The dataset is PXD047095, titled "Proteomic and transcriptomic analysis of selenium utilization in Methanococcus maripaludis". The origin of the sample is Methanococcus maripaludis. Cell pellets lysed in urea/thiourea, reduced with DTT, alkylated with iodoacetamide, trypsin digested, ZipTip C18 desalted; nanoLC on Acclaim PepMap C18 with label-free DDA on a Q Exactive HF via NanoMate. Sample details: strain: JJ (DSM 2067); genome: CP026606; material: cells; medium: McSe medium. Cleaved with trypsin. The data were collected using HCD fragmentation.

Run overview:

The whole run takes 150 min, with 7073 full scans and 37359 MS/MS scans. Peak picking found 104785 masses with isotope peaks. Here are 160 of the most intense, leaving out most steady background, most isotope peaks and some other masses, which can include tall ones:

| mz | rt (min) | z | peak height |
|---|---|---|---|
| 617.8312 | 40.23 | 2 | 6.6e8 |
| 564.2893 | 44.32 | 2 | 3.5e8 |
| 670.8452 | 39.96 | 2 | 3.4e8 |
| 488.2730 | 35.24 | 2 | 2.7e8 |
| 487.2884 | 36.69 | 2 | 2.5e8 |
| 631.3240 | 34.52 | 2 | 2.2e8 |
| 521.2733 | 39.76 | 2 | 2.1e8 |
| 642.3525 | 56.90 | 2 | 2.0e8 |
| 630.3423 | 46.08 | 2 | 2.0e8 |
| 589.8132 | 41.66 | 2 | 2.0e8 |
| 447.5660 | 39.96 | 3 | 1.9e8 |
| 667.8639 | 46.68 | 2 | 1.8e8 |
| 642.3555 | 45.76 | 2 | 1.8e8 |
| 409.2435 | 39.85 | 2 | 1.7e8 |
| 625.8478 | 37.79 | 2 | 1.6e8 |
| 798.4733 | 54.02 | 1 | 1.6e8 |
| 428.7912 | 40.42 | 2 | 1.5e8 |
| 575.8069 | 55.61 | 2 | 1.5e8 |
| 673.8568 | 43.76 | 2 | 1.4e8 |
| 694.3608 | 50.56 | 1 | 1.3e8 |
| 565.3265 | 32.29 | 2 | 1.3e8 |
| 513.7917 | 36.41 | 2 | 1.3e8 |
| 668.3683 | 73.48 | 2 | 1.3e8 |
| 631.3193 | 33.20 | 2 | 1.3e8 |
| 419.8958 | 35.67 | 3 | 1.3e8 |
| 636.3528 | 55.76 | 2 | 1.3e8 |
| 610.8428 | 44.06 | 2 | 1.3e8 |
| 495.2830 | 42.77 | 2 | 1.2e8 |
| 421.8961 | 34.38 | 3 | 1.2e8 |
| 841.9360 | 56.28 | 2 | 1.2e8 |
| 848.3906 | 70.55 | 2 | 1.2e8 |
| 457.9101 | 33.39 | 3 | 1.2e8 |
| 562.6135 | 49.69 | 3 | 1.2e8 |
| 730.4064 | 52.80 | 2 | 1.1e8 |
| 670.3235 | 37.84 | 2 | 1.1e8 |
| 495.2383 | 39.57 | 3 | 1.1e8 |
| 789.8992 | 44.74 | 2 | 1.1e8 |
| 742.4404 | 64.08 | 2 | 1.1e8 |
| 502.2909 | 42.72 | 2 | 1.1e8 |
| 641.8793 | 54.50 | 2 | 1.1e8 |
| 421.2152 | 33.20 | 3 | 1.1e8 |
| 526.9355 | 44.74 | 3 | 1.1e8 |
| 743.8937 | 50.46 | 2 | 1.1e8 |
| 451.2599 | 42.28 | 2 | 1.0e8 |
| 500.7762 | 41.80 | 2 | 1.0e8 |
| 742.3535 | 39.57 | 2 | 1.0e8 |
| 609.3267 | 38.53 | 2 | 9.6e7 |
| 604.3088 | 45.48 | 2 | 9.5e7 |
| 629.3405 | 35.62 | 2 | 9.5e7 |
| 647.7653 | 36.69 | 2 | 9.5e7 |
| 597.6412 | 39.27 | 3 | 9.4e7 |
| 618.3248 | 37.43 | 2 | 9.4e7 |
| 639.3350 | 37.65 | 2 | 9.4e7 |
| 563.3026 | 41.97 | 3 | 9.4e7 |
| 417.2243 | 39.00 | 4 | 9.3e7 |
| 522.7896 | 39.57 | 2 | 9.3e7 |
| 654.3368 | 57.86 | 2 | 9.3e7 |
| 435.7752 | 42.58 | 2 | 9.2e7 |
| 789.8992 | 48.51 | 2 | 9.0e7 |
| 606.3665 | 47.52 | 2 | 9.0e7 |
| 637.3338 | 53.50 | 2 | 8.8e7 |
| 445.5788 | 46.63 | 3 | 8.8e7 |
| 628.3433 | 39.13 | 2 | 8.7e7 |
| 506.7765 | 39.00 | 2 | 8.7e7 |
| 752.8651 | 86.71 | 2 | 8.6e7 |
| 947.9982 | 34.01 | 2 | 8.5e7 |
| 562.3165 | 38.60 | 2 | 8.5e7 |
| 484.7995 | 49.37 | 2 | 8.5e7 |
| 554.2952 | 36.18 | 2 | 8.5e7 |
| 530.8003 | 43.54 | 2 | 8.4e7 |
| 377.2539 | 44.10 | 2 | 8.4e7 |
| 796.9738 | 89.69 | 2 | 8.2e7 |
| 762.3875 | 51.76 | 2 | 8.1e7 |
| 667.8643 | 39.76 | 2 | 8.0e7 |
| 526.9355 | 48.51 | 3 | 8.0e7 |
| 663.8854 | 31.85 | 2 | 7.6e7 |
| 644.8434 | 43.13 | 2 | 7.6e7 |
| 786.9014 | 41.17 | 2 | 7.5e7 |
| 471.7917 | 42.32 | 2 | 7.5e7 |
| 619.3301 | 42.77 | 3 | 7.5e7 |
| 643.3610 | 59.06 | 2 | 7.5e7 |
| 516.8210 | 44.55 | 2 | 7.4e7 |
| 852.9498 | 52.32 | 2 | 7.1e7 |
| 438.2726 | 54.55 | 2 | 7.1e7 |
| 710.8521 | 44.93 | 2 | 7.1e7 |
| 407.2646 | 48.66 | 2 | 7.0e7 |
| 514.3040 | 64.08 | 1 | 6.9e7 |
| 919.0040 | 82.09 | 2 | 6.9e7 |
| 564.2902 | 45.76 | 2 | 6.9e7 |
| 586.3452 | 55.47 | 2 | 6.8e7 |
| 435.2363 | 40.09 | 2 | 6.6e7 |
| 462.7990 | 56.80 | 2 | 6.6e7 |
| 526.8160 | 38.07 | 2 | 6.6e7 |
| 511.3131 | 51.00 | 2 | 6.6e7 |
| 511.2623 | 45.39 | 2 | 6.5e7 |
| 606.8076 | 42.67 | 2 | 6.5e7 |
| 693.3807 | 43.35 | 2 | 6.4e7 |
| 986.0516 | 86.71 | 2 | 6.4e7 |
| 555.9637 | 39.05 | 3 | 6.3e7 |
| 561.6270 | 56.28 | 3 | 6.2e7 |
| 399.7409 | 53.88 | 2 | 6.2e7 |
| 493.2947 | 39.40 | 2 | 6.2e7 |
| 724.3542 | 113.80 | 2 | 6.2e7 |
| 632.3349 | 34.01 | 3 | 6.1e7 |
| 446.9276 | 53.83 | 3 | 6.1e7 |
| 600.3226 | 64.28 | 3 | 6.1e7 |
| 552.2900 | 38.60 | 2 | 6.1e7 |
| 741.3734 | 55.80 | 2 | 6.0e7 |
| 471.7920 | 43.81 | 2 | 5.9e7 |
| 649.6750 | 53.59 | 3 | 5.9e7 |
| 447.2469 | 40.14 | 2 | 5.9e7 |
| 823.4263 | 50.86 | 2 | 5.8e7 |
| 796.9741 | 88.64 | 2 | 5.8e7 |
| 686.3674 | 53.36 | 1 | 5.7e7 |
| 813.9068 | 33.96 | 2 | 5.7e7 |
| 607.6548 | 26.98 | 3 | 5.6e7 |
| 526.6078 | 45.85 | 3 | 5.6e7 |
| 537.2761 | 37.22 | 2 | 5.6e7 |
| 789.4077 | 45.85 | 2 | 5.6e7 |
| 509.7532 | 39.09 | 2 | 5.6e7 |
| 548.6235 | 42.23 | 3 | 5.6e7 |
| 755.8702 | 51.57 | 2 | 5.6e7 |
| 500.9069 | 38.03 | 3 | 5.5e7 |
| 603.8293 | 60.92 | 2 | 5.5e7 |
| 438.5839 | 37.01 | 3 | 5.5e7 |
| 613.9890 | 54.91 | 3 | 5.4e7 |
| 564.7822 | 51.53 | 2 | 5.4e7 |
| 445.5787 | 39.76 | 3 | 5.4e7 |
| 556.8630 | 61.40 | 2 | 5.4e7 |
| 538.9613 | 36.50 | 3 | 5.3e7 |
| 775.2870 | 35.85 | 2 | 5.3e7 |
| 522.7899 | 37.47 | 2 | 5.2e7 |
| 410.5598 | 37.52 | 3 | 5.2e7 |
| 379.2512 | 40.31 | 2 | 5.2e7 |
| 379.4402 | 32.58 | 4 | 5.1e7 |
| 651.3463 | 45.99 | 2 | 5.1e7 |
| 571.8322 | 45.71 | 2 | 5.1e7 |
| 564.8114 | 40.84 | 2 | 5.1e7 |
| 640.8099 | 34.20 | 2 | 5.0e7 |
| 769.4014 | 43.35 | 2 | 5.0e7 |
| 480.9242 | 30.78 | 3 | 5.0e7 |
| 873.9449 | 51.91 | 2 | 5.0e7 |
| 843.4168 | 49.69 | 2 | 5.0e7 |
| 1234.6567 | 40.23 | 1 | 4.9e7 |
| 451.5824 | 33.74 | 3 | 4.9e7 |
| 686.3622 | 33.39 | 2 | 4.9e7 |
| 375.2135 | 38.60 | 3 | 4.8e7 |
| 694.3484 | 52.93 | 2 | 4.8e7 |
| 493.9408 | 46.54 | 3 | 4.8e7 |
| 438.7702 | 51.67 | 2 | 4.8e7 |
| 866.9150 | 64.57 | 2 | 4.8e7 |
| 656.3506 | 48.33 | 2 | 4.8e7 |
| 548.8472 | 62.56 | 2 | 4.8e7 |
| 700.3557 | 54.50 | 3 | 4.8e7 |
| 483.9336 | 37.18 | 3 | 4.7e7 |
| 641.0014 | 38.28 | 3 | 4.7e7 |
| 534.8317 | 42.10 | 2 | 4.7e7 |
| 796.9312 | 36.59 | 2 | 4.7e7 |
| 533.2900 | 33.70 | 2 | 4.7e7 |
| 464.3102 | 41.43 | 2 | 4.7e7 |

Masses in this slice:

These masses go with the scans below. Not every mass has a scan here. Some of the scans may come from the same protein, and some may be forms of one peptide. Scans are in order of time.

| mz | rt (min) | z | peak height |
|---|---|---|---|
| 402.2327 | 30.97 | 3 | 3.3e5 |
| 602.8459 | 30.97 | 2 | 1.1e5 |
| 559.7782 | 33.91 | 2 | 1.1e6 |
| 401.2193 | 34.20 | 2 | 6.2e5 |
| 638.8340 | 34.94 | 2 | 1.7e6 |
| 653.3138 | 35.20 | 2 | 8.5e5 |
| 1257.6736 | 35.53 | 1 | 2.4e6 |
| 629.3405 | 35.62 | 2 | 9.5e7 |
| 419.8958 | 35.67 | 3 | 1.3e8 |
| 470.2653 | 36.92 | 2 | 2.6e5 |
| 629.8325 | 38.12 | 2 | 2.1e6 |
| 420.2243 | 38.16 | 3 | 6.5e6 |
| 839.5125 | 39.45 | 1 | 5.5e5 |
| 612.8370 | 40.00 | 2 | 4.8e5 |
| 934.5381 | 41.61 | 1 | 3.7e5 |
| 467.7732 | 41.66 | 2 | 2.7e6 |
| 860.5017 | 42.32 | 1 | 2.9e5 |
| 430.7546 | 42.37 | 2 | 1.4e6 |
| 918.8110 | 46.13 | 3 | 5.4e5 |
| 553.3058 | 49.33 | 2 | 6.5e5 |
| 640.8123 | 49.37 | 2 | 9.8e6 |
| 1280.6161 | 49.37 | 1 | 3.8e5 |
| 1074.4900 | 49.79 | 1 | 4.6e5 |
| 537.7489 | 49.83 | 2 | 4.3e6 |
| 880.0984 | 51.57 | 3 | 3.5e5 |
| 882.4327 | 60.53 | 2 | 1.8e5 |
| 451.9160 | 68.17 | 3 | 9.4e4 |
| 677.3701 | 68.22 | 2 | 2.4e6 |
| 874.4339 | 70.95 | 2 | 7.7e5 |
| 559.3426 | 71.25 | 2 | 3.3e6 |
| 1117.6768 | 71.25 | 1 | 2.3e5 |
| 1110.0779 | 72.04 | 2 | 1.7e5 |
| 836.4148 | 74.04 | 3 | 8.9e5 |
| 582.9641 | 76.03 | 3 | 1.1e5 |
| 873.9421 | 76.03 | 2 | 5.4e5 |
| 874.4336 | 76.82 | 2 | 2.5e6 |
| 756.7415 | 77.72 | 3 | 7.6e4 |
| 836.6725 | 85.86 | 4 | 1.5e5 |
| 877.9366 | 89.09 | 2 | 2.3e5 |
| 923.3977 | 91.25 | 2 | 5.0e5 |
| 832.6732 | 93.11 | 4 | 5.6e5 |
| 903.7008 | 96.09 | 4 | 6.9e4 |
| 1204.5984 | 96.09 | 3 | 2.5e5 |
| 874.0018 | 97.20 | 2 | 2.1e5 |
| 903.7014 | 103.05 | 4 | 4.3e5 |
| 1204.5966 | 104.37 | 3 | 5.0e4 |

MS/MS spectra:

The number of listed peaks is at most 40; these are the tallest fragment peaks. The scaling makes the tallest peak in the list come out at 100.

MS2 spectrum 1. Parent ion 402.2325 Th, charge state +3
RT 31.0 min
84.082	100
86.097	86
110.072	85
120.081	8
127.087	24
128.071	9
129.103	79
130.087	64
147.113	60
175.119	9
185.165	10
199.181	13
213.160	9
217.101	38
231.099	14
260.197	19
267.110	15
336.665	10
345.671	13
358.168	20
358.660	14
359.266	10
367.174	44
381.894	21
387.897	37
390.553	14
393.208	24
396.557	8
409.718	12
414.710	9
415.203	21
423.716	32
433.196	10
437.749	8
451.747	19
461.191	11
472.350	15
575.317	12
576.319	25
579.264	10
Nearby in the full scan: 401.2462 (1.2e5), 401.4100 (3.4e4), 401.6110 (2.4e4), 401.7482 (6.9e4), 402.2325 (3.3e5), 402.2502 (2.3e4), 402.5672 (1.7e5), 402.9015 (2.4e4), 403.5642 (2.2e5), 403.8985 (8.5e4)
Likeliest peptide: HEGHTK(carb)LVLK (0.90)
Ion assignments: 84.08: Imm-K-NH3; 86.10: Imm-L/I; 110.07: Imm-H; 129.10: y1-H2O; 130.09: y1-NH3; 147.11: y1; 185.17: LV-CO internal; 213.16: LV internal; 231.10: b4 2+; 260.20: y2; 267.11: b2; 358.17: b6-H2O 2+; 358.66: b6-NH3 2+; 359.27: y3; 367.17: b6 2+; 396.56: precursor-NH3 3+; 414.71: b7-H2O 2+; 415.20: b7-NH3 2+; 423.72: b7 2+; 433.20: a4; 461.19: b4; 472.35: y4

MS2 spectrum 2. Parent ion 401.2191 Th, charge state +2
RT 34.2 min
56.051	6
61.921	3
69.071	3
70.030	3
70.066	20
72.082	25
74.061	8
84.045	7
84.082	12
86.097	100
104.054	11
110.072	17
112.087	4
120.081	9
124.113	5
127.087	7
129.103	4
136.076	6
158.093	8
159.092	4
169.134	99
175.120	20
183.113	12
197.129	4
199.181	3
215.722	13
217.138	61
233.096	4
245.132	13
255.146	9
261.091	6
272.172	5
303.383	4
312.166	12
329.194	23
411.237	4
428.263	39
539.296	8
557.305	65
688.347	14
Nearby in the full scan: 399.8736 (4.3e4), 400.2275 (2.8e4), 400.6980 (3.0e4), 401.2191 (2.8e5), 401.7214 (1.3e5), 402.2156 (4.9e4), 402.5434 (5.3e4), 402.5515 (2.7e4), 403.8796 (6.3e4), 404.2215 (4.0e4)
Likeliest peptide: LMEVGPR (0.99)
Ion assignments: 70.07: Imm-P; 72.08: Imm-V; 84.05: Imm-E-H2O; 86.10: Imm-L/I; 104.05: Imm-M; 112.09: Imm-R-NH3; 158.09: y1-NH3; 175.12: y1; 217.14: a2; 233.10: ME-CO internal; 245.13: b2; 255.15: y2-NH3; 261.09: ME internal; 272.17: y2; 312.17: y3-NH3; 329.19: y3; 411.24: y4-NH3; 428.26: y4; 539.30: y5-H2O; 557.31: y5; 688.35: y6

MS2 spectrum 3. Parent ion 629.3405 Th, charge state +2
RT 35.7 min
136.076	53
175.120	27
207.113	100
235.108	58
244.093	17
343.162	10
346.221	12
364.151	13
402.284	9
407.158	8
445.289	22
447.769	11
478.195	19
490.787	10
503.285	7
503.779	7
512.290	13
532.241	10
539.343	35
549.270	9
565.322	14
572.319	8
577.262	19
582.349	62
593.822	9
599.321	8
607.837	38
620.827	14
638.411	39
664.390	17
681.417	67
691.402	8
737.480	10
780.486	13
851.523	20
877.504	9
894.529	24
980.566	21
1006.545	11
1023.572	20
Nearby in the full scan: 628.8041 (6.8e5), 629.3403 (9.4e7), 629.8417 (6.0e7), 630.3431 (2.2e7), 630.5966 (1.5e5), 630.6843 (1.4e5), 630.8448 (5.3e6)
Likeliest peptide: AYENVVHVK(carb)R (0.90)
Ion assignments: 136.08: Imm-Y; 175.12: y1; 207.11: a2; 235.11: b2; 244.09: EN internal; 343.16: ENV internal; 346.22: y2; 364.15: b3; 407.16: YEN internal; 445.29: y3; 447.77: y7 2+; 478.20: b4; 503.29: y8-H2O 2+; 503.78: y8-NH3 2+; 512.29: y8 2+; 549.27: a5; 565.32: y4-NH3; 577.26: b5; 582.35: y4; 593.82: y9 2+; 620.83: precursor-NH3 2+; 664.39: y5-NH3; 681.42: y5; 780.49: y6; 877.50: y7-NH3; 894.53: y7; 1006.55: y8-NH3; 1023.57: y8

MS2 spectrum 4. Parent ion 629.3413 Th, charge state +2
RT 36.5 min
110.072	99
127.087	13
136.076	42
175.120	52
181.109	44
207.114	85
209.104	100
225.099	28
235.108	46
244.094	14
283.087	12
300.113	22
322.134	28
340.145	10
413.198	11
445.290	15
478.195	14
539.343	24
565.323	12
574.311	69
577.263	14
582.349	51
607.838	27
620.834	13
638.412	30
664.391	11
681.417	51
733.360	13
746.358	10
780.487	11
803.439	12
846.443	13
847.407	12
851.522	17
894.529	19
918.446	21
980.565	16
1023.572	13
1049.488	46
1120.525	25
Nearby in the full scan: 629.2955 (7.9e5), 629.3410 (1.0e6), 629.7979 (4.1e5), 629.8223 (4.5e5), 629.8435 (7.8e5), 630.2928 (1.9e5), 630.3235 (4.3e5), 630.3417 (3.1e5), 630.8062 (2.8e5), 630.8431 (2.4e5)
The same precursor as scan 3. Shared peaks include scan 3's b5, y1, y3, y4, y5, y6, y7 and y8.
Likeliest peptide: AYENVVHVK(carb)R (0.90)
Ion assignments: 110.07: Imm-H; 136.08: Imm-Y; 175.12: y1; 207.11: a2; 235.11: b2; 244.09: EN internal; 445.29: y3; 478.20: b4; 565.32: y4-NH3; 577.26: b5; 582.35: y4; 664.39: y5-NH3; 681.42: y5; 780.49: y6; 894.53: y7; 1023.57: y8

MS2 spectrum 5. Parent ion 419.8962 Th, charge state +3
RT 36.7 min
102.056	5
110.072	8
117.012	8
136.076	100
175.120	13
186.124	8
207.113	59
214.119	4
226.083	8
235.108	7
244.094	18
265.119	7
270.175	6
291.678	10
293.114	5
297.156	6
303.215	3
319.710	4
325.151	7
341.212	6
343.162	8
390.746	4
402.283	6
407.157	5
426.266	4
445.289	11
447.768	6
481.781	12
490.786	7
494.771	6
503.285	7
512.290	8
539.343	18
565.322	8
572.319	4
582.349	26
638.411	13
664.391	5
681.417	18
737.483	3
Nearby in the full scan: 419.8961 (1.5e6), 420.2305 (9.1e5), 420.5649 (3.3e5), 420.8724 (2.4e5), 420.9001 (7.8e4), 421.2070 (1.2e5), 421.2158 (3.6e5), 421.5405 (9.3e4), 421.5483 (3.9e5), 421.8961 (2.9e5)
Same neutral mass and time as scan 4, whose b2, y3, y4 and y5 recur. So it is probably the same peptide, although on its own this scan gives no match.
Likeliest peptide: no peptide assigned

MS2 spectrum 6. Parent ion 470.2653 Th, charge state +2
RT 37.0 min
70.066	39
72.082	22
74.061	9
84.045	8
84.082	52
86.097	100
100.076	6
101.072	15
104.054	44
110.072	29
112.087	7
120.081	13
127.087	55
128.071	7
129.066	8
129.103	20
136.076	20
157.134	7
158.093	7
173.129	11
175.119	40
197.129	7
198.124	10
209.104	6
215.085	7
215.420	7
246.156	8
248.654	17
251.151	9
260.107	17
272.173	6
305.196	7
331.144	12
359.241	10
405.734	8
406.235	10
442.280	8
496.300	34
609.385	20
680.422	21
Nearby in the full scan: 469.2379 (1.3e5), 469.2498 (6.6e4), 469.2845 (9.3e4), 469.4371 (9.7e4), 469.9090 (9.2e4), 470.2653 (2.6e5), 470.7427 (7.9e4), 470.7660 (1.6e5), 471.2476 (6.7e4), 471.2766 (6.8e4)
Likeliest peptide: GAMAIHIAR (0.99)
Ion assignments: 86.10: Imm-L/I; 101.07: a2; 104.05: Imm-M; 110.07: Imm-H; 112.09: Imm-R-NH3; 129.07: b2; 158.09: y1-NH3; 175.12: y1; 246.16: y2; 248.65: y4 2+; 251.15: IH internal; 260.11: b3; 305.20: y5 2+; 331.14: b4; 359.24: y3; 406.24: y7 2+; 496.30: y4; 609.39: y5; 680.42: y6

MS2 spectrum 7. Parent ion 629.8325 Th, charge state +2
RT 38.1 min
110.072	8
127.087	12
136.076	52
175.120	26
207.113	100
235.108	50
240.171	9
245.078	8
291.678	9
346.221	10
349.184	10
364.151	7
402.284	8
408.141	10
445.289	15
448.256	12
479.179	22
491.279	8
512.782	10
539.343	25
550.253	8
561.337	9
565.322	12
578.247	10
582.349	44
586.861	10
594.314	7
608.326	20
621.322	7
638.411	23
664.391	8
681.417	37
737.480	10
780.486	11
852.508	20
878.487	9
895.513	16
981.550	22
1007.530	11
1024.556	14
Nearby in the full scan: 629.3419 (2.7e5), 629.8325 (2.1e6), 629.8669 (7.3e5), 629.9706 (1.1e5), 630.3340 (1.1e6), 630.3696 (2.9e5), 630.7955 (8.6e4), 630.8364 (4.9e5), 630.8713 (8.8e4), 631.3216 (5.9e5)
Likeliest peptide: no confident match

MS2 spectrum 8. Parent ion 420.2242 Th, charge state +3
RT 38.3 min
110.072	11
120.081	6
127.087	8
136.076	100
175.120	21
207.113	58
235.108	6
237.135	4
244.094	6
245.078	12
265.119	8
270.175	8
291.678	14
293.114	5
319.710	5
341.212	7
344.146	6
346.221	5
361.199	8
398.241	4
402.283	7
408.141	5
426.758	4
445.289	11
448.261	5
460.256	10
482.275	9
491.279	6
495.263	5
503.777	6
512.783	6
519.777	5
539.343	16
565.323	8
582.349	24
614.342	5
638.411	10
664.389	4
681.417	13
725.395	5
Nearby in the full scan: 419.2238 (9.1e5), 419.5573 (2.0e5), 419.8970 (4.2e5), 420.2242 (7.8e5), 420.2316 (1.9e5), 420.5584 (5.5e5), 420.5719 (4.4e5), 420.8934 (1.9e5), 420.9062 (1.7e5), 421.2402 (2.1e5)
Against scan 3, the neutral mass is about 0.98 Da heavier. Shared peaks include that scan's b2 and y1. Shifted by that mass, divided by the ion's charge: scan 3's y8 2+ to 512.78.
Likeliest peptide: AYE(co2)NVVHVKR (0.80)
Ion assignments: 110.07: Imm-H; 136.08: Imm-Y; 175.12: y1; 207.11: a2; 235.11: b2; 237.14: VH internal; 270.18: y4 2+; 319.71: y5 2+; 402.28: y3; 408.14: b3; 503.78: y8-H2O 2+; 512.78: y8 2+; 539.34: y4; 638.41: y5

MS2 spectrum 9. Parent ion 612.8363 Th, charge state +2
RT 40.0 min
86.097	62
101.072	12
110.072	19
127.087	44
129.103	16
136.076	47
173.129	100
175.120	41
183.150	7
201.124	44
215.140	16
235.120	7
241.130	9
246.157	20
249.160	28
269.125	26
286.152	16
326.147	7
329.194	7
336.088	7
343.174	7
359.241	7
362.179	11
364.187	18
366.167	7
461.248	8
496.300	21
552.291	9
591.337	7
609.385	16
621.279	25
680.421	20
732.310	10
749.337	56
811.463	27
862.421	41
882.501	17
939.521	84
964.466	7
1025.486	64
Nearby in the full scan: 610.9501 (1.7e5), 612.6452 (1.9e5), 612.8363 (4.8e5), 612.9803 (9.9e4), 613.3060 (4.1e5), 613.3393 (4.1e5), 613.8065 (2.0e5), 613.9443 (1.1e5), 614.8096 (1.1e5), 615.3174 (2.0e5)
Relative to scan 6, the neutral mass is about 285.14 Da heavier. Recurring here: that scan's y1, y2, y3, y4, y5 and y6.
Likeliest peptide: NK(carb)GAMAIHIAR (0.80); (carb)-NKGAMAIHIAR (0.05)
These differ only in where the modification sits.
Ion assignments, assuming the first: 86.10: Imm-L/I; 110.07: Imm-H; 175.12: y1; 246.16: y2; 269.13: b2-NH3; 286.15: b2; 326.15: b3-NH3; 343.17: b3; 359.24: y3; 496.30: y4; 609.39: y5; 680.42: y6; 811.46: y7; 882.50: y8; 939.52: y9

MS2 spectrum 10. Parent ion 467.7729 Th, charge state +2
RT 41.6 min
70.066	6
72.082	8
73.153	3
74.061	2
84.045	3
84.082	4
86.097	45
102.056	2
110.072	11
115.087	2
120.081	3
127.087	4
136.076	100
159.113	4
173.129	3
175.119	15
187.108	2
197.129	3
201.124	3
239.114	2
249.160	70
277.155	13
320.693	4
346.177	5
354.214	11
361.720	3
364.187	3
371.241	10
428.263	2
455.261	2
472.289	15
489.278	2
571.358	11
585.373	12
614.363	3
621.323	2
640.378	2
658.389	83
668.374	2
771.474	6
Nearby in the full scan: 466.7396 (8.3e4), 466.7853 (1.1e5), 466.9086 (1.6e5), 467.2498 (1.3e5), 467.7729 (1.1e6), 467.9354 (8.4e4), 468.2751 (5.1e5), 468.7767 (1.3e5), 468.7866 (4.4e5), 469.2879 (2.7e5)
Likeliest peptide: YLSVTPVR (0.99)
Ion assignments: 70.07: Imm-P; 72.08: Imm-V; 74.06: Imm-T; 86.10: Imm-L/I; 136.08: Imm-Y; 159.11: SV-CO internal; 173.13: LS-CO internal; 175.12: y1; 187.11: SV internal; 197.13: PV internal; 201.12: LS internal; 249.16: a2; 277.16: b2; 320.69: y6-H2O 2+; 346.18: b3-H2O; 354.21: y3-NH3; 364.19: b3; 371.24: y3; 455.26: y4-NH3; 472.29: y4; 571.36: y5; 640.38: y6-H2O; 658.39: y6; 771.47: y7

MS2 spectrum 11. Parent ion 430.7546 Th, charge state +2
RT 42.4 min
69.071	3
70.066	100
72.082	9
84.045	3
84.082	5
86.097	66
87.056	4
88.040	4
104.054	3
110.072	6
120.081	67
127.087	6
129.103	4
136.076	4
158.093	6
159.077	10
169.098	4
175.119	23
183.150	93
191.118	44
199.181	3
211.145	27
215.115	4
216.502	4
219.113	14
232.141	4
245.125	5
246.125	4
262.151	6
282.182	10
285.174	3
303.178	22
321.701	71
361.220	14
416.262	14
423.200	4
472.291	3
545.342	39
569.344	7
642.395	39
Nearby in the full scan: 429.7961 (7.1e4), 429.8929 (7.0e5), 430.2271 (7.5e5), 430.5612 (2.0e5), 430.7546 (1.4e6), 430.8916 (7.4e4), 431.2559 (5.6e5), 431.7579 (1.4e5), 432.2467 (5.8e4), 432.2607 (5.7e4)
Likeliest peptide: FAPIAVSR (0.98)
Ion assignments: 70.07: Imm-P; 72.08: Imm-V; 86.10: Imm-L/I; 120.08: Imm-F; 158.09: y1-NH3; 169.10: AP internal; 175.12: y1; 183.15: PI-CO internal; 191.12: a2; 211.15: PI internal; 219.11: b2; 245.13: y2-NH3; 262.15: y2; 282.18: API internal; 321.70: y6 2+; 361.22: y3; 545.34: y5; 642.40: y6

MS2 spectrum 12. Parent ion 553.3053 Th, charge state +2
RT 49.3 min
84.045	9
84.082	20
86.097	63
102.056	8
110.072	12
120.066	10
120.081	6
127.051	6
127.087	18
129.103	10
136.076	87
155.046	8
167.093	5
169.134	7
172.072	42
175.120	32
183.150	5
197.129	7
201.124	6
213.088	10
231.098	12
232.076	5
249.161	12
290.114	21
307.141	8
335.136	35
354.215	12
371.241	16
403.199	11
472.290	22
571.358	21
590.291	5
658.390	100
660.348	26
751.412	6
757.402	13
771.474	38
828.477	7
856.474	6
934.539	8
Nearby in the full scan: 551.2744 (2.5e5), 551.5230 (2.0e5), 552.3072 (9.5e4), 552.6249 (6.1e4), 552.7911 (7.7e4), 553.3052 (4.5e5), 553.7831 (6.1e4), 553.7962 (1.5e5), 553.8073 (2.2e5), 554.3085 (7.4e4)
Compared with scan 10, the neutral mass is about 171.06 Da heavier. The peaks in common include scan 10's y1, y3, y4, y5, y6 and y7.
Likeliest peptide: GNYLSVTPVR (0.99)
Ion assignments: 86.10: Imm-L/I; 136.08: Imm-Y; 155.05: b2-NH3; 169.13: PV-CO internal; 172.07: b2; 175.12: y1; 197.13: PV internal; 201.12: LS internal; 307.14: a3; 335.14: b3; 354.22: y3-NH3; 371.24: y3; 472.29: y4; 571.36: y5; 658.39: y6; 771.47: y7; 934.54: y8

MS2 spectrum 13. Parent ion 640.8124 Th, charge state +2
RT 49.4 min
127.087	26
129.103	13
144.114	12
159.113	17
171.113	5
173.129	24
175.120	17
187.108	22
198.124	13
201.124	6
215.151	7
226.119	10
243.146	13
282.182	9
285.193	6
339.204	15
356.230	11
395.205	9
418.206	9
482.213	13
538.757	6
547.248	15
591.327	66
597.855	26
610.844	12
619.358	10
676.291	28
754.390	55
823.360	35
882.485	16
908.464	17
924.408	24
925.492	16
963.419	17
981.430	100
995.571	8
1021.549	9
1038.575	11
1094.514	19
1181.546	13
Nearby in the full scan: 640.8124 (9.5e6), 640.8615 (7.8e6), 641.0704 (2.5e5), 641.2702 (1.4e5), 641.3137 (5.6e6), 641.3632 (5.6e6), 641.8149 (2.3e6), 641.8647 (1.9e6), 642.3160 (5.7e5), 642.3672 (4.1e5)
Likeliest peptide: VSIGTFEENER (0.99)
Ion assignments: 159.11: a2; 171.11: IG internal; 173.13: SI-CO internal; 175.12: y1; 187.11: b2; 201.12: SI internal; 282.18: b3-H2O; 339.20: b4-H2O; 418.21: y3; 482.21: y8-H2O 2+; 538.76: y9-H2O 2+; 547.25: y4; 676.29: y5; 823.36: y6; 924.41: y7; 963.42: y8-H2O; 981.43: y8; 1094.51: y9; 1181.55: y10

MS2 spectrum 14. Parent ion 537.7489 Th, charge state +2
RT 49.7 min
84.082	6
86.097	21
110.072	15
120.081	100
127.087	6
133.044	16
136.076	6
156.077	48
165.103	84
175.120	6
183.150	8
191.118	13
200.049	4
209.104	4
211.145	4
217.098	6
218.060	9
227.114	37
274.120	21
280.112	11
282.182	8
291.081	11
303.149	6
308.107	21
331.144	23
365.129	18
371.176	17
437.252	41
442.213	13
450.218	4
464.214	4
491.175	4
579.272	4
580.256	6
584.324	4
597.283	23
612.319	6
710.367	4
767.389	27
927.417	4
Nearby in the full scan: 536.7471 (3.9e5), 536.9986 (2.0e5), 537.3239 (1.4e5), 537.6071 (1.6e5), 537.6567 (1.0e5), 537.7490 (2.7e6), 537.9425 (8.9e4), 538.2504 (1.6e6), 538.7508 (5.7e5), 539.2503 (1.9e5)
Likeliest peptide: FC(cam)GIC(cam)PIAH (0.99)
Ion assignments: 86.10: Imm-L/I; 110.07: Imm-H; 120.08: Imm-F; 133.04: Imm-C(cam); 156.08: y1; 183.15: PI-CO internal; 209.10: y2-H2O; 211.15: PI internal; 218.06: C(cam)G internal; 227.11: y2; 280.11: a2; 282.18: PIA internal; 308.11: b2; 331.14: C(cam)GI internal; 365.13: b3; 371.18: IC(cam)P internal; 437.25: y4; 442.21: C(cam)PIA internal; 464.21: y8 2+; 491.18: C(cam)GIC(cam) internal; 597.28: y5; 710.37: y6; 767.39: y7; 927.42: y8

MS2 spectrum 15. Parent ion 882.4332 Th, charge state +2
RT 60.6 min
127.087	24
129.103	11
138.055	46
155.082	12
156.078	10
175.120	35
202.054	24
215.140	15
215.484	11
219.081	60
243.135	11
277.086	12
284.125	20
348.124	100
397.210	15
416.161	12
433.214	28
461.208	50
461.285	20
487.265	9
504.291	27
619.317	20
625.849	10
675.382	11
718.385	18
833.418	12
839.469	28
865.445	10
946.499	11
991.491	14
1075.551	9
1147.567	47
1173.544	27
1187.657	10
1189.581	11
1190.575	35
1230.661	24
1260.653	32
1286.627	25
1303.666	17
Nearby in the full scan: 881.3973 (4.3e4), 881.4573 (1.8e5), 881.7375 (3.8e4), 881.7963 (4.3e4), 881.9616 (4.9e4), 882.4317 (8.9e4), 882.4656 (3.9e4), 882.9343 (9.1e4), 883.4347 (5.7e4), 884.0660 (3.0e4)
Likeliest peptide: none found

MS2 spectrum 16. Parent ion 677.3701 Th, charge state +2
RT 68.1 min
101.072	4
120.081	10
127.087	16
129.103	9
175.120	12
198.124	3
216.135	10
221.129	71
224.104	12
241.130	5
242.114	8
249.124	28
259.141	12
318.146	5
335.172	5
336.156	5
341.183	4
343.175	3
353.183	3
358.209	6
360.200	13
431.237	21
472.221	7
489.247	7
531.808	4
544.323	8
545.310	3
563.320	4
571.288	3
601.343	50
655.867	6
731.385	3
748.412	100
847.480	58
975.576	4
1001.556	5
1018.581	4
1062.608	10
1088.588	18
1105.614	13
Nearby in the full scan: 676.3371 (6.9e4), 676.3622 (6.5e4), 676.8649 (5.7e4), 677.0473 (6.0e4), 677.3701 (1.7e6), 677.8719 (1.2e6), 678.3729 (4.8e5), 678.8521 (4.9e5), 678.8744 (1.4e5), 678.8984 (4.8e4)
Likeliest peptide: TFSK(carb)VFGLAGQR (0.90)
Ion assignments: 101.07: Imm-Q; 120.08: Imm-F; 175.12: y1; 221.13: a2; 241.13: SK(carb)-H2O internal; 249.12: b2; 259.14: SK(carb) internal; 318.15: b3-H2O; 336.16: b3; 343.18: y3-NH3; 358.21: SK(carb)V internal; 360.20: y3; 431.24: y4; 489.25: b4-H2O; 544.32: y5; 601.34: y6; 731.39: y7-NH3; 748.41: y7; 847.48: y8; 1001.56: y9-NH3; 1018.58: y9; 1088.59: y10-NH3; 1105.61: y10

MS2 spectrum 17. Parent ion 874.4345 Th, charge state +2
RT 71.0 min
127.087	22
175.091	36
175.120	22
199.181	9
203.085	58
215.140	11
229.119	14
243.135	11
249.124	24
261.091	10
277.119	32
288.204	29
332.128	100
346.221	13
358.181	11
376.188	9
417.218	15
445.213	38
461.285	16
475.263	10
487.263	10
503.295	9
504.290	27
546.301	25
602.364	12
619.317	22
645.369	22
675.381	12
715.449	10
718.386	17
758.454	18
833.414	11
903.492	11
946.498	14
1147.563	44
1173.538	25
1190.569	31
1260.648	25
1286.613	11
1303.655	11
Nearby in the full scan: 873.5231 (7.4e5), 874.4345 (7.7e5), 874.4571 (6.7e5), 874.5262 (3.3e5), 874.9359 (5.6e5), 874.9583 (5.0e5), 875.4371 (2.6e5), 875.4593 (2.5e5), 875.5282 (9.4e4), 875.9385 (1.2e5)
Likeliest peptide: unidentified

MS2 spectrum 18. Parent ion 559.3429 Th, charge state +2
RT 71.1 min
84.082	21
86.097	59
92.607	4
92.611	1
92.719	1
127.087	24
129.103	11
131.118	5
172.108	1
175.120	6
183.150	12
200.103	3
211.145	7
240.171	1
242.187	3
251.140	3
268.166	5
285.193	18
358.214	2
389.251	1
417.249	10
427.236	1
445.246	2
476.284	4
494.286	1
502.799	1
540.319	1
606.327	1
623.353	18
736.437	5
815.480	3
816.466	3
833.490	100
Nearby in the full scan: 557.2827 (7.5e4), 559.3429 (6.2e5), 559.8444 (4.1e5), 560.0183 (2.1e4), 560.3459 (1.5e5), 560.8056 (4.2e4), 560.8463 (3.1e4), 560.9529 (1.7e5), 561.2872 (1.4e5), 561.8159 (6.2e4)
Likeliest peptide: IK(carb)PIFSLTR (0.90)
Ion assignments: 86.10: Imm-L/I; 175.12: y1; 183.15: PI-CO internal; 211.15: PI internal; 268.17: b2-NH3; 285.19: b2; 358.21: PIF internal; 389.25: y3; 417.25: y7 2+; 445.25: PIFS internal; 476.28: y4; 494.29: y8-NH3 2+; 502.80: y8 2+; 606.33: y5-NH3; 623.35: y5; 736.44: y6; 815.48: y7-H2O; 816.47: y7-NH3; 833.49: y7

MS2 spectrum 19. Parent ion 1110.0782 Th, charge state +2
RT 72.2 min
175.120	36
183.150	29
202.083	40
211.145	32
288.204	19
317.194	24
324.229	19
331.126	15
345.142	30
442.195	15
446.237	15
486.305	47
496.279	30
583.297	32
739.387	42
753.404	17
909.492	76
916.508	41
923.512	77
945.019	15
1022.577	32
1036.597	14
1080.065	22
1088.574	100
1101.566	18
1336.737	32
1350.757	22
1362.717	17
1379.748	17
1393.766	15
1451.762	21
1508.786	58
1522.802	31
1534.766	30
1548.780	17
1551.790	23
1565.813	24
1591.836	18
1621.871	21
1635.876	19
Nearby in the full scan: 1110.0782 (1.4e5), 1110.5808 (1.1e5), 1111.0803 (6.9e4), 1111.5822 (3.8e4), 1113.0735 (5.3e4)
Likeliest peptide: SNE(cam)PILGDGEKIGLGVHEAAR (0.25); SNEPILGDGE(cam)KIGLGVHEAAR (0.15); SNEPILGDGEK(cam)IGLGVHEAAR (0.15)
These differ only in where the modification sits.
Ion assignments, assuming the first: 175.12: y1; 183.15: PI-CO internal; 202.08: b2; 211.15: PI internal; 317.19: y3; 324.23: PIL internal; 446.24: y4; 496.28: PILGD internal; 583.30: y5; 739.39: y7; 909.49: y9; 916.51: y18 2+; 1022.58: y10; 1101.57: precursor-NH3 2+; 1336.74: y13; 1451.76: y14; 1508.79: y15; 1621.87: y16

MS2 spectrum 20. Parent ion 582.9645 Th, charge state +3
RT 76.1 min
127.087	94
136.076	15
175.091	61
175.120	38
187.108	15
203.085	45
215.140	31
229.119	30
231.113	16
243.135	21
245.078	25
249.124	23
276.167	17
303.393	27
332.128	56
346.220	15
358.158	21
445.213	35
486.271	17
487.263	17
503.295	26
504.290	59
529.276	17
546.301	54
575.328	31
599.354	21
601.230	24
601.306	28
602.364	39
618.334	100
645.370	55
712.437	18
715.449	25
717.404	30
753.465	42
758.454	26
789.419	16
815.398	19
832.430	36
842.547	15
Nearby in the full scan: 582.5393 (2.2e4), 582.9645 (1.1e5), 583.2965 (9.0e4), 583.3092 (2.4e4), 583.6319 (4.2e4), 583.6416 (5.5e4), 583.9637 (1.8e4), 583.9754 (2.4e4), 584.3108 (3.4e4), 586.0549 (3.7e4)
Likeliest peptide: AMEIIDELDVNGK(carb)TR (0.90)
Ion assignments: 175.09: a2; 175.12: y1; 203.09: b2; 215.14: EI-CO internal; 229.12: ID internal; 243.14: EI internal; 245.08: DE internal; 276.17: y2; 332.13: b3; 445.21: b4; 487.26: y4-NH3; 504.29: y4; 601.31: y5-NH3; 618.33: y5; 717.40: y6; 815.40: y7-NH3; 832.43: y7

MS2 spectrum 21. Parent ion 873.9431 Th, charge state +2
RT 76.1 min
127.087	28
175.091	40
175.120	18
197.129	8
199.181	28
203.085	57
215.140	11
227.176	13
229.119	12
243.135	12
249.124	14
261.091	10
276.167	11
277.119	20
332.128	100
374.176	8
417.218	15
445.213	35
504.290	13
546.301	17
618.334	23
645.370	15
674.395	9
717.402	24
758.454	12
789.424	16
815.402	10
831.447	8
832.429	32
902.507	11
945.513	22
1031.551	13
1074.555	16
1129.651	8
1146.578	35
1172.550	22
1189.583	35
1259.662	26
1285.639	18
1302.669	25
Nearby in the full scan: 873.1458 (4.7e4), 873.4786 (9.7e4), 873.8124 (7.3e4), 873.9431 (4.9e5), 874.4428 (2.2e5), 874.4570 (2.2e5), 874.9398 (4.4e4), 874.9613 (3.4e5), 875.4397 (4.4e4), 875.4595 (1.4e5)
The same neutral mass as scan 20, at another charge and at about the same time. Recurring here: that scan's b3, b4, y1, y2, y4, y5, y6 and y7.
Likeliest peptide: AMEIIDELDVNGK(carb)TR (0.90)
Ion assignments: 175.09: a2; 175.12: y1; 199.18: II-CO internal; 203.09: b2; 215.14: EI-CO internal; 227.18: II internal; 229.12: ID internal; 243.14: EI internal; 261.09: ME internal; 276.17: y2; 332.13: b3; 374.18: MEI internal; 417.22: a4; 445.21: b4; 504.29: y4; 618.33: y5; 717.40: y6; 815.40: y7-NH3; 832.43: y7; 945.51: y8; 1074.56: y9; 1172.55: y10-NH3; 1189.58: y10; 1285.64: y11-NH3; 1302.67: y11

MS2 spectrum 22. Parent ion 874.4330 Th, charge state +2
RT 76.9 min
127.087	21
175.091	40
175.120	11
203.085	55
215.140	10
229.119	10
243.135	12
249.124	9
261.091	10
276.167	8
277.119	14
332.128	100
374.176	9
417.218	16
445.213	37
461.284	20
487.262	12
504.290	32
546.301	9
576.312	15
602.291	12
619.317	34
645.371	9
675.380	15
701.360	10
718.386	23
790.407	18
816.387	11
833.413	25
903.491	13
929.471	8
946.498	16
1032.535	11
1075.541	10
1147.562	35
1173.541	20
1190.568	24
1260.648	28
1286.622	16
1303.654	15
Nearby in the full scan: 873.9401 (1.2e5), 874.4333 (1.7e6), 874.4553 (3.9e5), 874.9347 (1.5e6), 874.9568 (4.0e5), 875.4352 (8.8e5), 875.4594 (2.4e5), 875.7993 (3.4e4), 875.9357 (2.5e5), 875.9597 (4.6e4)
Likeliest peptide: no reliable match

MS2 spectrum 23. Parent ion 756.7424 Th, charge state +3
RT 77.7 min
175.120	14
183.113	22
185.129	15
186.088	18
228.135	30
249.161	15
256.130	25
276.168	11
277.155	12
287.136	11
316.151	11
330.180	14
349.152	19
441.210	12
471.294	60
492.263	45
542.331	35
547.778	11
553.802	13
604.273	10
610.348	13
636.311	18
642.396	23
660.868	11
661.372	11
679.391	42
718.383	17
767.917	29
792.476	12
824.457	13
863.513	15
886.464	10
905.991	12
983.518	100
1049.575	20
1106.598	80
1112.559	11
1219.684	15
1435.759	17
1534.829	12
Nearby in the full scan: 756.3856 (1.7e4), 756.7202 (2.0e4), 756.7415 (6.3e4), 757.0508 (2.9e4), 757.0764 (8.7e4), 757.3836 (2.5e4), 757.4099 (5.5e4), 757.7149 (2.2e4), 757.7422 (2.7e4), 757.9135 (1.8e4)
Likeliest peptide: K(carb)TGQYIVDTIGGEAIHAPNIK (0.85)
Ion assignments: 185.13: AI internal; 186.09: GQ internal; 228.14: NI internal; 249.16: YI-CO internal; 256.13: b2-NH3; 277.16: YI internal; 287.14: TGQ internal; 316.15: VDT internal; 330.18: b3; 349.15: GQY internal; 441.21: b4-NH3; 471.29: y4; 542.33: y5; 553.80: y11 2+; 604.27: b5-NH3; 610.35: y12 2+; 660.87: y13 2+; 661.37: y13 2+ isotope; 679.39: y6; 718.38: y14 2+; 767.92: y15 2+; 792.48: y7; 824.46: y16 2+; 863.51: y8; 905.99: y17 2+; 1049.58: y10; 1106.60: y11; 1219.68: y12; 1435.76: y14; 1534.83: y15

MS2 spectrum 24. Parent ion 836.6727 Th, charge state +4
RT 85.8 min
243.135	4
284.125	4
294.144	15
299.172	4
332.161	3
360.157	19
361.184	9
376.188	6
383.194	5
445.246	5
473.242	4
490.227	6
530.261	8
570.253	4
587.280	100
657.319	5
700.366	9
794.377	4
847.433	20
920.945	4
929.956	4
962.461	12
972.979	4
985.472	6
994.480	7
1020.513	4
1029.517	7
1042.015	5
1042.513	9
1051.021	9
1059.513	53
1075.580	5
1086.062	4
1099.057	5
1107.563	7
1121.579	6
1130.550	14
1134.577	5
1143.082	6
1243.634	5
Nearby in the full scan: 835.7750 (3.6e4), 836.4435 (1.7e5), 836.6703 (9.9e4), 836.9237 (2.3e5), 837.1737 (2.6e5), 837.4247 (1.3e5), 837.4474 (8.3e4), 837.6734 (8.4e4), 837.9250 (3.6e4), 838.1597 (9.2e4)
Likeliest peptide: ELTGLGNK(carb)M(ox)HSHPLHEFLIAPDFIPEADR (0.35)
Ion assignments: 243.14: b2; 284.13: APD internal; 294.14: y5 2+; 360.16: PDF internal; 361.18: y3; 376.19: DFI internal; 383.19: b4-H2O; 473.24: PDFI internal; 490.23: y4; 530.26: y9 2+; 570.25: y5-NH3; 587.28: y5; 700.37: y6; 847.43: y7; 920.95: b16 2+; 962.46: y8; 985.47: b9-H2O; 994.48: b17 2+; 1042.02: b18-H2O 2+; 1042.51: b18-NH3 2+; 1051.02: b18 2+; 1059.51: y9; 1099.06: b19-NH3 2+; 1107.56: b19 2+; 1130.55: y10; 1134.58: b20-NH3 2+; 1143.08: b20 2+; 1243.63: y11

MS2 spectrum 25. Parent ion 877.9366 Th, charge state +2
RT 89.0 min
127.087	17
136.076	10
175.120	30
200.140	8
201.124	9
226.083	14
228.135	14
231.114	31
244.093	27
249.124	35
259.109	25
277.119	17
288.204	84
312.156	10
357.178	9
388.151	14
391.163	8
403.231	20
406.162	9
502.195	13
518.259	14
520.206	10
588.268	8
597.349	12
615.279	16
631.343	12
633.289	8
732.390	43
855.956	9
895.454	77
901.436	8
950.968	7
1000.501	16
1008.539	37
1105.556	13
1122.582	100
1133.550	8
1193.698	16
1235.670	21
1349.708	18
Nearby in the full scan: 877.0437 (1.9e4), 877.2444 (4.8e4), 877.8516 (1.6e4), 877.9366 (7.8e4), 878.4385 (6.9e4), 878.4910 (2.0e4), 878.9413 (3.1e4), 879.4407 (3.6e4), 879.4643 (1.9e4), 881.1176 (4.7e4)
Likeliest peptide: EFENINLYTIDDLR (0.99)
Ion assignments: 136.08: Imm-Y; 175.12: y1; 200.14: NI-CO internal; 226.08: EN-H2O internal; 228.14: NI internal; 244.09: EN internal; 249.12: a2; 259.11: b2-H2O; 277.12: b2; 288.20: y2; 357.18: ENI internal; 388.15: b3-H2O; 391.16: FEN internal; 403.23: y3; 406.16: b3; 502.20: b4-H2O; 518.26: y4; 520.21: b4; 615.28: b5-H2O; 631.34: y5; 633.29: b5; 732.39: y6; 895.45: y7; 1008.54: y8; 1105.56: y9-NH3; 1122.58: y9; 1235.67: y10; 1349.71: y11

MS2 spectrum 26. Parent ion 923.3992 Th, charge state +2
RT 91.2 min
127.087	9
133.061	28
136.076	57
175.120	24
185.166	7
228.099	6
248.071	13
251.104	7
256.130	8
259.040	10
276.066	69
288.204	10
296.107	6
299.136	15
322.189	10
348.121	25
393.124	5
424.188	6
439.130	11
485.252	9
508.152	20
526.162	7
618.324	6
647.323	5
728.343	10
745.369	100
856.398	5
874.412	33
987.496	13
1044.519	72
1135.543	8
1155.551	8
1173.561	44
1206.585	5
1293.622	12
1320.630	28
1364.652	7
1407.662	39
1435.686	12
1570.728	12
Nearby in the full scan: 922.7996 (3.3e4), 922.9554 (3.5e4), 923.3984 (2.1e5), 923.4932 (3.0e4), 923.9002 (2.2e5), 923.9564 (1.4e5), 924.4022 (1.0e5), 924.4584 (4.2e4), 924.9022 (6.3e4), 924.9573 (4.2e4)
Likeliest peptide: DC(cam)YSFEGLEPYYFR (0.99)
Ion assignments: 136.08: Imm-Y; 175.12: y1; 248.07: a2; 251.10: YS internal; 276.07: b2; 322.19: y2; 424.19: PYY internal; 439.13: b3; 485.25: y3; 508.15: b4-H2O; 526.16: b4; 728.34: y5-NH3; 745.37: y5; 856.40: y6-H2O; 874.41: y6; 987.50: y7; 1044.52: y8; 1155.55: y9-H2O; 1173.56: y9; 1320.63: y10; 1407.66: y11; 1570.73: y12

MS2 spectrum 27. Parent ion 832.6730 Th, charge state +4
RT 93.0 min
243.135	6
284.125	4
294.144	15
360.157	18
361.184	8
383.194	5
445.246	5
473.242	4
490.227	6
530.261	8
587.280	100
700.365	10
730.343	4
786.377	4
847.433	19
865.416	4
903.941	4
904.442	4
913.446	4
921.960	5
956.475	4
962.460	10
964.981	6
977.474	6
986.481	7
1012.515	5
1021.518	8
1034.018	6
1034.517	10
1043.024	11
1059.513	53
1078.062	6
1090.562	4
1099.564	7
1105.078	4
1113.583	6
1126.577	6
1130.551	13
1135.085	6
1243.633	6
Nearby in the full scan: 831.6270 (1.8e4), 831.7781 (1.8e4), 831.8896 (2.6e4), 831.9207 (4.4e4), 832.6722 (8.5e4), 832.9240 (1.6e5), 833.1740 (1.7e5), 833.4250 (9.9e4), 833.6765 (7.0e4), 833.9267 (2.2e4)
Likeliest peptide: ELTGLGNK(carb)MHSHPLHEFLIAPDFIPEADR (0.30)
Ion assignments: 243.14: b2; 284.13: APD internal; 294.14: y5 2+; 360.16: PDF internal; 361.18: y3; 383.19: b4-H2O; 473.24: PDFI internal; 490.23: y4; 530.26: y9 2+; 587.28: y5; 700.37: y6; 847.43: y7; 903.94: b16-H2O 2+; 904.44: b16-NH3 2+; 962.46: y8; 977.47: b17-H2O 2+; 986.48: b17 2+; 1034.02: b18-H2O 2+; 1034.52: b18-NH3 2+; 1043.02: b18 2+; 1059.51: y9; 1090.56: b19-H2O 2+; 1099.56: b19 2+; 1126.58: b20-NH3 2+; 1130.55: y10; 1135.09: b20 2+; 1243.63: y11

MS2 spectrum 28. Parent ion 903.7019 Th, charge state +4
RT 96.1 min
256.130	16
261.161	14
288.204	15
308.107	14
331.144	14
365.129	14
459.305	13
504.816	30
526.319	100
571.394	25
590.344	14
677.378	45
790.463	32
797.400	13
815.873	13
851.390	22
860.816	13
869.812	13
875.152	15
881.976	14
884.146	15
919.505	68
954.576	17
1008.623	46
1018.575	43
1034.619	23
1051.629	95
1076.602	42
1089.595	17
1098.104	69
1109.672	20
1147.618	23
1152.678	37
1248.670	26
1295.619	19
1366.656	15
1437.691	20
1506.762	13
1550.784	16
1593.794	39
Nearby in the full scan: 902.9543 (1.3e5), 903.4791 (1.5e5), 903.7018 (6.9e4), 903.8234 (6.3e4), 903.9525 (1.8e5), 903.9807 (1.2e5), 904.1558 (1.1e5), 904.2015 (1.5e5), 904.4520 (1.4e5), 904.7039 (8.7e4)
Likeliest peptide: FC(cam)GIC(cam)PIAHATSSVEAIEDAC(cam)GITPPK(carb)DGLLLR (0.40)
Ion assignments: 288.20: y2; 308.11: b2; 331.14: C(cam)GI internal; 365.13: b3; 526.32: y9 2+; 571.39: y5; 815.87: b15 2+; 851.39: b16 2+; 954.58: y8; 1051.63: y9; 1152.68: y10

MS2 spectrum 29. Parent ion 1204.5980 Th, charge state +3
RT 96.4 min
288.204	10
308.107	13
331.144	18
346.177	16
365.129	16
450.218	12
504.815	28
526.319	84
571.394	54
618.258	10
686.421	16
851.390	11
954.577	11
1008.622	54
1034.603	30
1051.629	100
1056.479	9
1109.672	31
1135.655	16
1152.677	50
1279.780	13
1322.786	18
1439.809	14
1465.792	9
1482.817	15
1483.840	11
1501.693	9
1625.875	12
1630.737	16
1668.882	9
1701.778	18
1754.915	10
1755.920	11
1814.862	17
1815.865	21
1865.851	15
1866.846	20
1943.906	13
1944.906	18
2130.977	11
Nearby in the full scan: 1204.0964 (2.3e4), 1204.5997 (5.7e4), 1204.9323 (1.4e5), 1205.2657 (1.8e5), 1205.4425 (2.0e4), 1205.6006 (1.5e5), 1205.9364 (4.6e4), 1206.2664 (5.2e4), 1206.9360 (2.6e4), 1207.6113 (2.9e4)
Likeliest peptide: FC(cam)GIC(cam)PIAHATSSVEAIEDAC(cam)GITPPK(carb)DGLLLR (0.90)
Ion assignments: 288.20: y2; 308.11: b2; 331.14: C(cam)GI internal; 365.13: b3; 526.32: y9 2+; 571.39: y5; 686.42: y6; 851.39: b16 2+; 954.58: y8; 1034.60: y9-NH3; 1051.63: y9; 1056.48: b9; 1135.66: y10-NH3; 1152.68: y10; 1322.79: y12; 1465.79: y13-NH3; 1482.82: y13; 1501.69: b14; 1630.74: b15; 1668.88: y15; 1701.78: b16; 1814.86: b17; 1815.87: b17 isotope; 1943.91: b18; 1944.91: b18 isotope

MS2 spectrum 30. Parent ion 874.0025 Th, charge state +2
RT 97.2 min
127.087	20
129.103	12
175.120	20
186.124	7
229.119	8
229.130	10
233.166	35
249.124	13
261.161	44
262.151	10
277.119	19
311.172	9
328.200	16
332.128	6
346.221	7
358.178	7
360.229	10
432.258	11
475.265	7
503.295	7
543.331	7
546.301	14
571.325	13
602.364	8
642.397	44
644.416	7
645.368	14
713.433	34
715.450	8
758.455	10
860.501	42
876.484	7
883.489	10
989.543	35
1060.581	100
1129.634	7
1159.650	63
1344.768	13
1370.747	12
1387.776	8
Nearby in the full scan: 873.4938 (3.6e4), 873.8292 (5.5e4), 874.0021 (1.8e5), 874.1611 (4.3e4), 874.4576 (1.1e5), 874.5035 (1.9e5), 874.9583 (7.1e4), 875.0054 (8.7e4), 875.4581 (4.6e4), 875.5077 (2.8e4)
Relative to scan 11, the neutral mass is about 886.50 Da heavier. Shared peaks include that scan's y1, y2 and y6.
Likeliest peptide: FLVGK(carb)VAEFAPIAVSR (0.90)
Ion assignments: 175.12: y1; 229.13: GK(carb) internal; 233.17: a2; 249.12: EF-CO internal; 261.16: b2; 262.15: y2; 277.12: EF internal; 328.20: VGK(carb) internal; 360.23: b3; 432.26: y4; 571.33: b5-NH3; 642.40: y6; 713.43: y7; 758.46: b7; 860.50: y8; 989.54: y9; 1060.58: y10; 1159.65: y11; 1370.75: y13-NH3; 1387.78: y13

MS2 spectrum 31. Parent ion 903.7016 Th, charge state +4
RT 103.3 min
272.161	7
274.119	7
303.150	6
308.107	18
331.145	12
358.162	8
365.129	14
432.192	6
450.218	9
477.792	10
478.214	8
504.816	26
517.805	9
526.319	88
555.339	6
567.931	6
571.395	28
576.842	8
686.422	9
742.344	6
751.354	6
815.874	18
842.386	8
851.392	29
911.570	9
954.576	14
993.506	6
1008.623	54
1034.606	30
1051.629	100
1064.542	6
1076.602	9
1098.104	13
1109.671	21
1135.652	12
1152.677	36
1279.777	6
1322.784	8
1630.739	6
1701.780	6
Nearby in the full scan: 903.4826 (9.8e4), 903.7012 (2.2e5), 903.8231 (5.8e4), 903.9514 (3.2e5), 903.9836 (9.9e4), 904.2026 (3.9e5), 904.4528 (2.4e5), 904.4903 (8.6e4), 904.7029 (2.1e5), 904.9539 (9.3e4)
Likeliest peptide: FC(cam)GIC(cam)PIAHATSSVEAIEDAC(cam)GITPPK(carb)DGLLLR (0.40)
Ion assignments: 272.16: GIT internal; 308.11: b2; 331.15: C(cam)GI internal; 358.16: IED internal; 365.13: b3; 432.19: C(cam)GIT internal; 450.22: a4; 477.79: y8 2+; 478.21: b4; 517.81: y9-NH3 2+; 526.32: y9 2+; 571.40: y5; 576.84: y10 2+; 686.42: y6; 742.34: b14-H2O 2+; 751.35: b14 2+; 815.87: b15 2+; 842.39: b16-H2O 2+; 851.39: b16 2+; 954.58: y8; 1034.61: y9-NH3; 1051.63: y9; 1135.65: y10-NH3; 1152.68: y10; 1322.78: y12; 1630.74: b15; 1701.78: b16

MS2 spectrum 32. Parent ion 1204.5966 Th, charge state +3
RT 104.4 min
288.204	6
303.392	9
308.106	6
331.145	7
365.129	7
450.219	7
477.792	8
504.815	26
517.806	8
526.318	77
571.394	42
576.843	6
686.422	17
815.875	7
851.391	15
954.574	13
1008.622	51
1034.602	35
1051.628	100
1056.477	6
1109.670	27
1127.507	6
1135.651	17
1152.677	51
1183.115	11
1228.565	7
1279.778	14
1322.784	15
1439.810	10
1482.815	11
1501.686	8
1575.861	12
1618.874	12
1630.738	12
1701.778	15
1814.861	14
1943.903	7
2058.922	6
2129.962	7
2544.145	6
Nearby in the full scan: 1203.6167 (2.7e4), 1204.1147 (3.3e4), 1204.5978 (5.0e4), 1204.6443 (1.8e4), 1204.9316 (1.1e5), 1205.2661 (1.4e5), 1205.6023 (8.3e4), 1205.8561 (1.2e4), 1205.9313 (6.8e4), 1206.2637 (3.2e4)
Same precursor as scan 29, but 8 min later. Shared peaks include that scan's y5, y6, y8, y9, y9 2+, y10, y12 and y13.
Likeliest peptide: FC(cam)GIC(cam)PIAHATSSVEAIEDAC(cam)GITPPK(carb)DGLLLR (0.90)
Ion assignments: 288.20: y2; 308.11: b2; 331.15: C(cam)GI internal; 365.13: b3; 477.79: y8 2+; 517.81: y9-NH3 2+; 526.32: y9 2+; 571.39: y5; 576.84: y10 2+; 686.42: y6; 815.88: b15 2+; 851.39: b16 2+; 954.57: y8; 1034.60: y9-NH3; 1051.63: y9; 1056.48: b9; 1127.51: b10; 1135.65: y10-NH3; 1152.68: y10; 1228.57: b11; 1322.78: y12; 1482.82: y13; 1501.69: b14; 1630.74: b15; 1701.78: b16; 1814.86: b17; 1943.90: b18; 2058.92: b19; 2129.96: b20

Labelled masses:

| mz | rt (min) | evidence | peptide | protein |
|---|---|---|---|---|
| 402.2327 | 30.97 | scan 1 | HEGHTK(carb)LVLK | frcA |
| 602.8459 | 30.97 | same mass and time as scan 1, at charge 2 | HEGHTK(carb)LVLK | frcA |
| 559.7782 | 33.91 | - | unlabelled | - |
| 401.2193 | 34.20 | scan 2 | LMEVGPR | frcA |
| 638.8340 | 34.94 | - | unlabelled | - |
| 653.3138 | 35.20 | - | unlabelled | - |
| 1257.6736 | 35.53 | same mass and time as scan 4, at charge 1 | AYENVVHVK(carb)R | frcA |
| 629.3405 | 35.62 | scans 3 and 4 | AYENVVHVK(carb)R | frcA |
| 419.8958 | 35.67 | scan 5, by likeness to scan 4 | AYENVVHVK(carb)R | frcA |
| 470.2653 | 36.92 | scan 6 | GAMAIHIAR | frcA |
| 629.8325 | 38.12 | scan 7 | unlabelled | - |
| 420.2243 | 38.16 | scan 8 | AYE(co2)NVVHVKR (uncertain) | frcA, if the peptide is right |
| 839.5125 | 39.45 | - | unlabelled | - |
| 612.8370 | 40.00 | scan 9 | NK(carb)GAMAIHIAR (site uncertain) | frcA |
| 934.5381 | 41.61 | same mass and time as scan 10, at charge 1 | YLSVTPVR | frcA |
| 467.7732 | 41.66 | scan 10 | YLSVTPVR | frcA |
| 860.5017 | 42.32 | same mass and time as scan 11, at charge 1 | FAPIAVSR | frcA |
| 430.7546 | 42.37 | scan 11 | FAPIAVSR | frcA |
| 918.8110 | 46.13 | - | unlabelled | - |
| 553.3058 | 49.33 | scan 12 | GNYLSVTPVR | frcA |
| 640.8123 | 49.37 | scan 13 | VSIGTFEENER | a variant or close relative of hisC |
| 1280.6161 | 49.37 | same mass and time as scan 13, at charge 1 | VSIGTFEENER | a variant or close relative of hisC |
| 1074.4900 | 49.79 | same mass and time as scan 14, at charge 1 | FC(cam)GIC(cam)PIAH | frcA |
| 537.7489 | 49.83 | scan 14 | FC(cam)GIC(cam)PIAH | frcA |
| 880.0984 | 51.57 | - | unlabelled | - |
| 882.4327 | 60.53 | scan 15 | unlabelled | - |
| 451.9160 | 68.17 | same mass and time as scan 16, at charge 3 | TFSK(carb)VFGLAGQR | hisC |
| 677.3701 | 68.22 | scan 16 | TFSK(carb)VFGLAGQR | hisC |
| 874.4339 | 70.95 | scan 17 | unlabelled | - |
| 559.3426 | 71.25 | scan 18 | IK(carb)PIFSLTR | hisC |
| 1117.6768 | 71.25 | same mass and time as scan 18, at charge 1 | IK(carb)PIFSLTR | hisC |
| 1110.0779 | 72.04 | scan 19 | SNE(cam)PILGDGEKIGLGVHEAAR (only a guess) | frcA, if the peptide is right |
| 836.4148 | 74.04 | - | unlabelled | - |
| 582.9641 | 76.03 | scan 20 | AMEIIDELDVNGK(carb)TR | frcA |
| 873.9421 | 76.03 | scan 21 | AMEIIDELDVNGK(carb)TR | frcA |
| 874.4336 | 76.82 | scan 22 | unlabelled | - |
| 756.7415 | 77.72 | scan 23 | K(carb)TGQYIVDTIGGEAIHAPNIK | frcA |
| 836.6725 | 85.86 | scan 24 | ELTGLGNK(carb)M(ox)HSHPLHEFLIAPDFIPEADR (only a guess) | frcA, if the peptide is right |
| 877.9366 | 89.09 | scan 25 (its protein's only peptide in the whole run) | EFENINLYTIDDLR | hemA (rests on one peptide) |
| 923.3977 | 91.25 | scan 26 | DC(cam)YSFEGLEPYYFR | hisC |
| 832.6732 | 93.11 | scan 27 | ELTGLGNK(carb)MHSHPLHEFLIAPDFIPEADR (only a guess) | frcA, if the peptide is right |
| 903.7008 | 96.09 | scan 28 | FC(cam)GIC(cam)PIAHATSSVEAIEDAC(cam)GITPPK(carb)DGLLLR (only a guess) | frcA, if the peptide is right |
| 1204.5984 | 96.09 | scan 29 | FC(cam)GIC(cam)PIAHATSSVEAIEDAC(cam)GITPPK(carb)DGLLLR | frcA |
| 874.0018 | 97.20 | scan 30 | FLVGK(carb)VAEFAPIAVSR | frcA |
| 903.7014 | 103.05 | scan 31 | FC(cam)GIC(cam)PIAHATSSVEAIEDAC(cam)GITPPK(carb)DGLLLR (only a guess) | frcA, if the peptide is right |
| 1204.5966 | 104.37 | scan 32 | FC(cam)GIC(cam)PIAHATSSVEAIEDAC(cam)GITPPK(carb)DGLLLR | frcA |

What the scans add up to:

- Scans 1, 2, 3, 4, 6, 9, 10, 11, 12, 14, 20, 21, 23, 29, 30 and 32: 13 peptides of Coenzyme F420 hydrogenase subunit alpha (frcA, A0A2L1C9N8). These scans cover residues 13-22, 32-41, 46-94, 135-155, 261-267 and 278-313 of its 410 residues. Scans 8, 19, 24, 27, 28 and 31 may belong here too.
- Scans 13, 16, 18 and 26: 4 peptides of Histidinol-phosphate aminotransferase (hisC, P61003) or of its close relatives.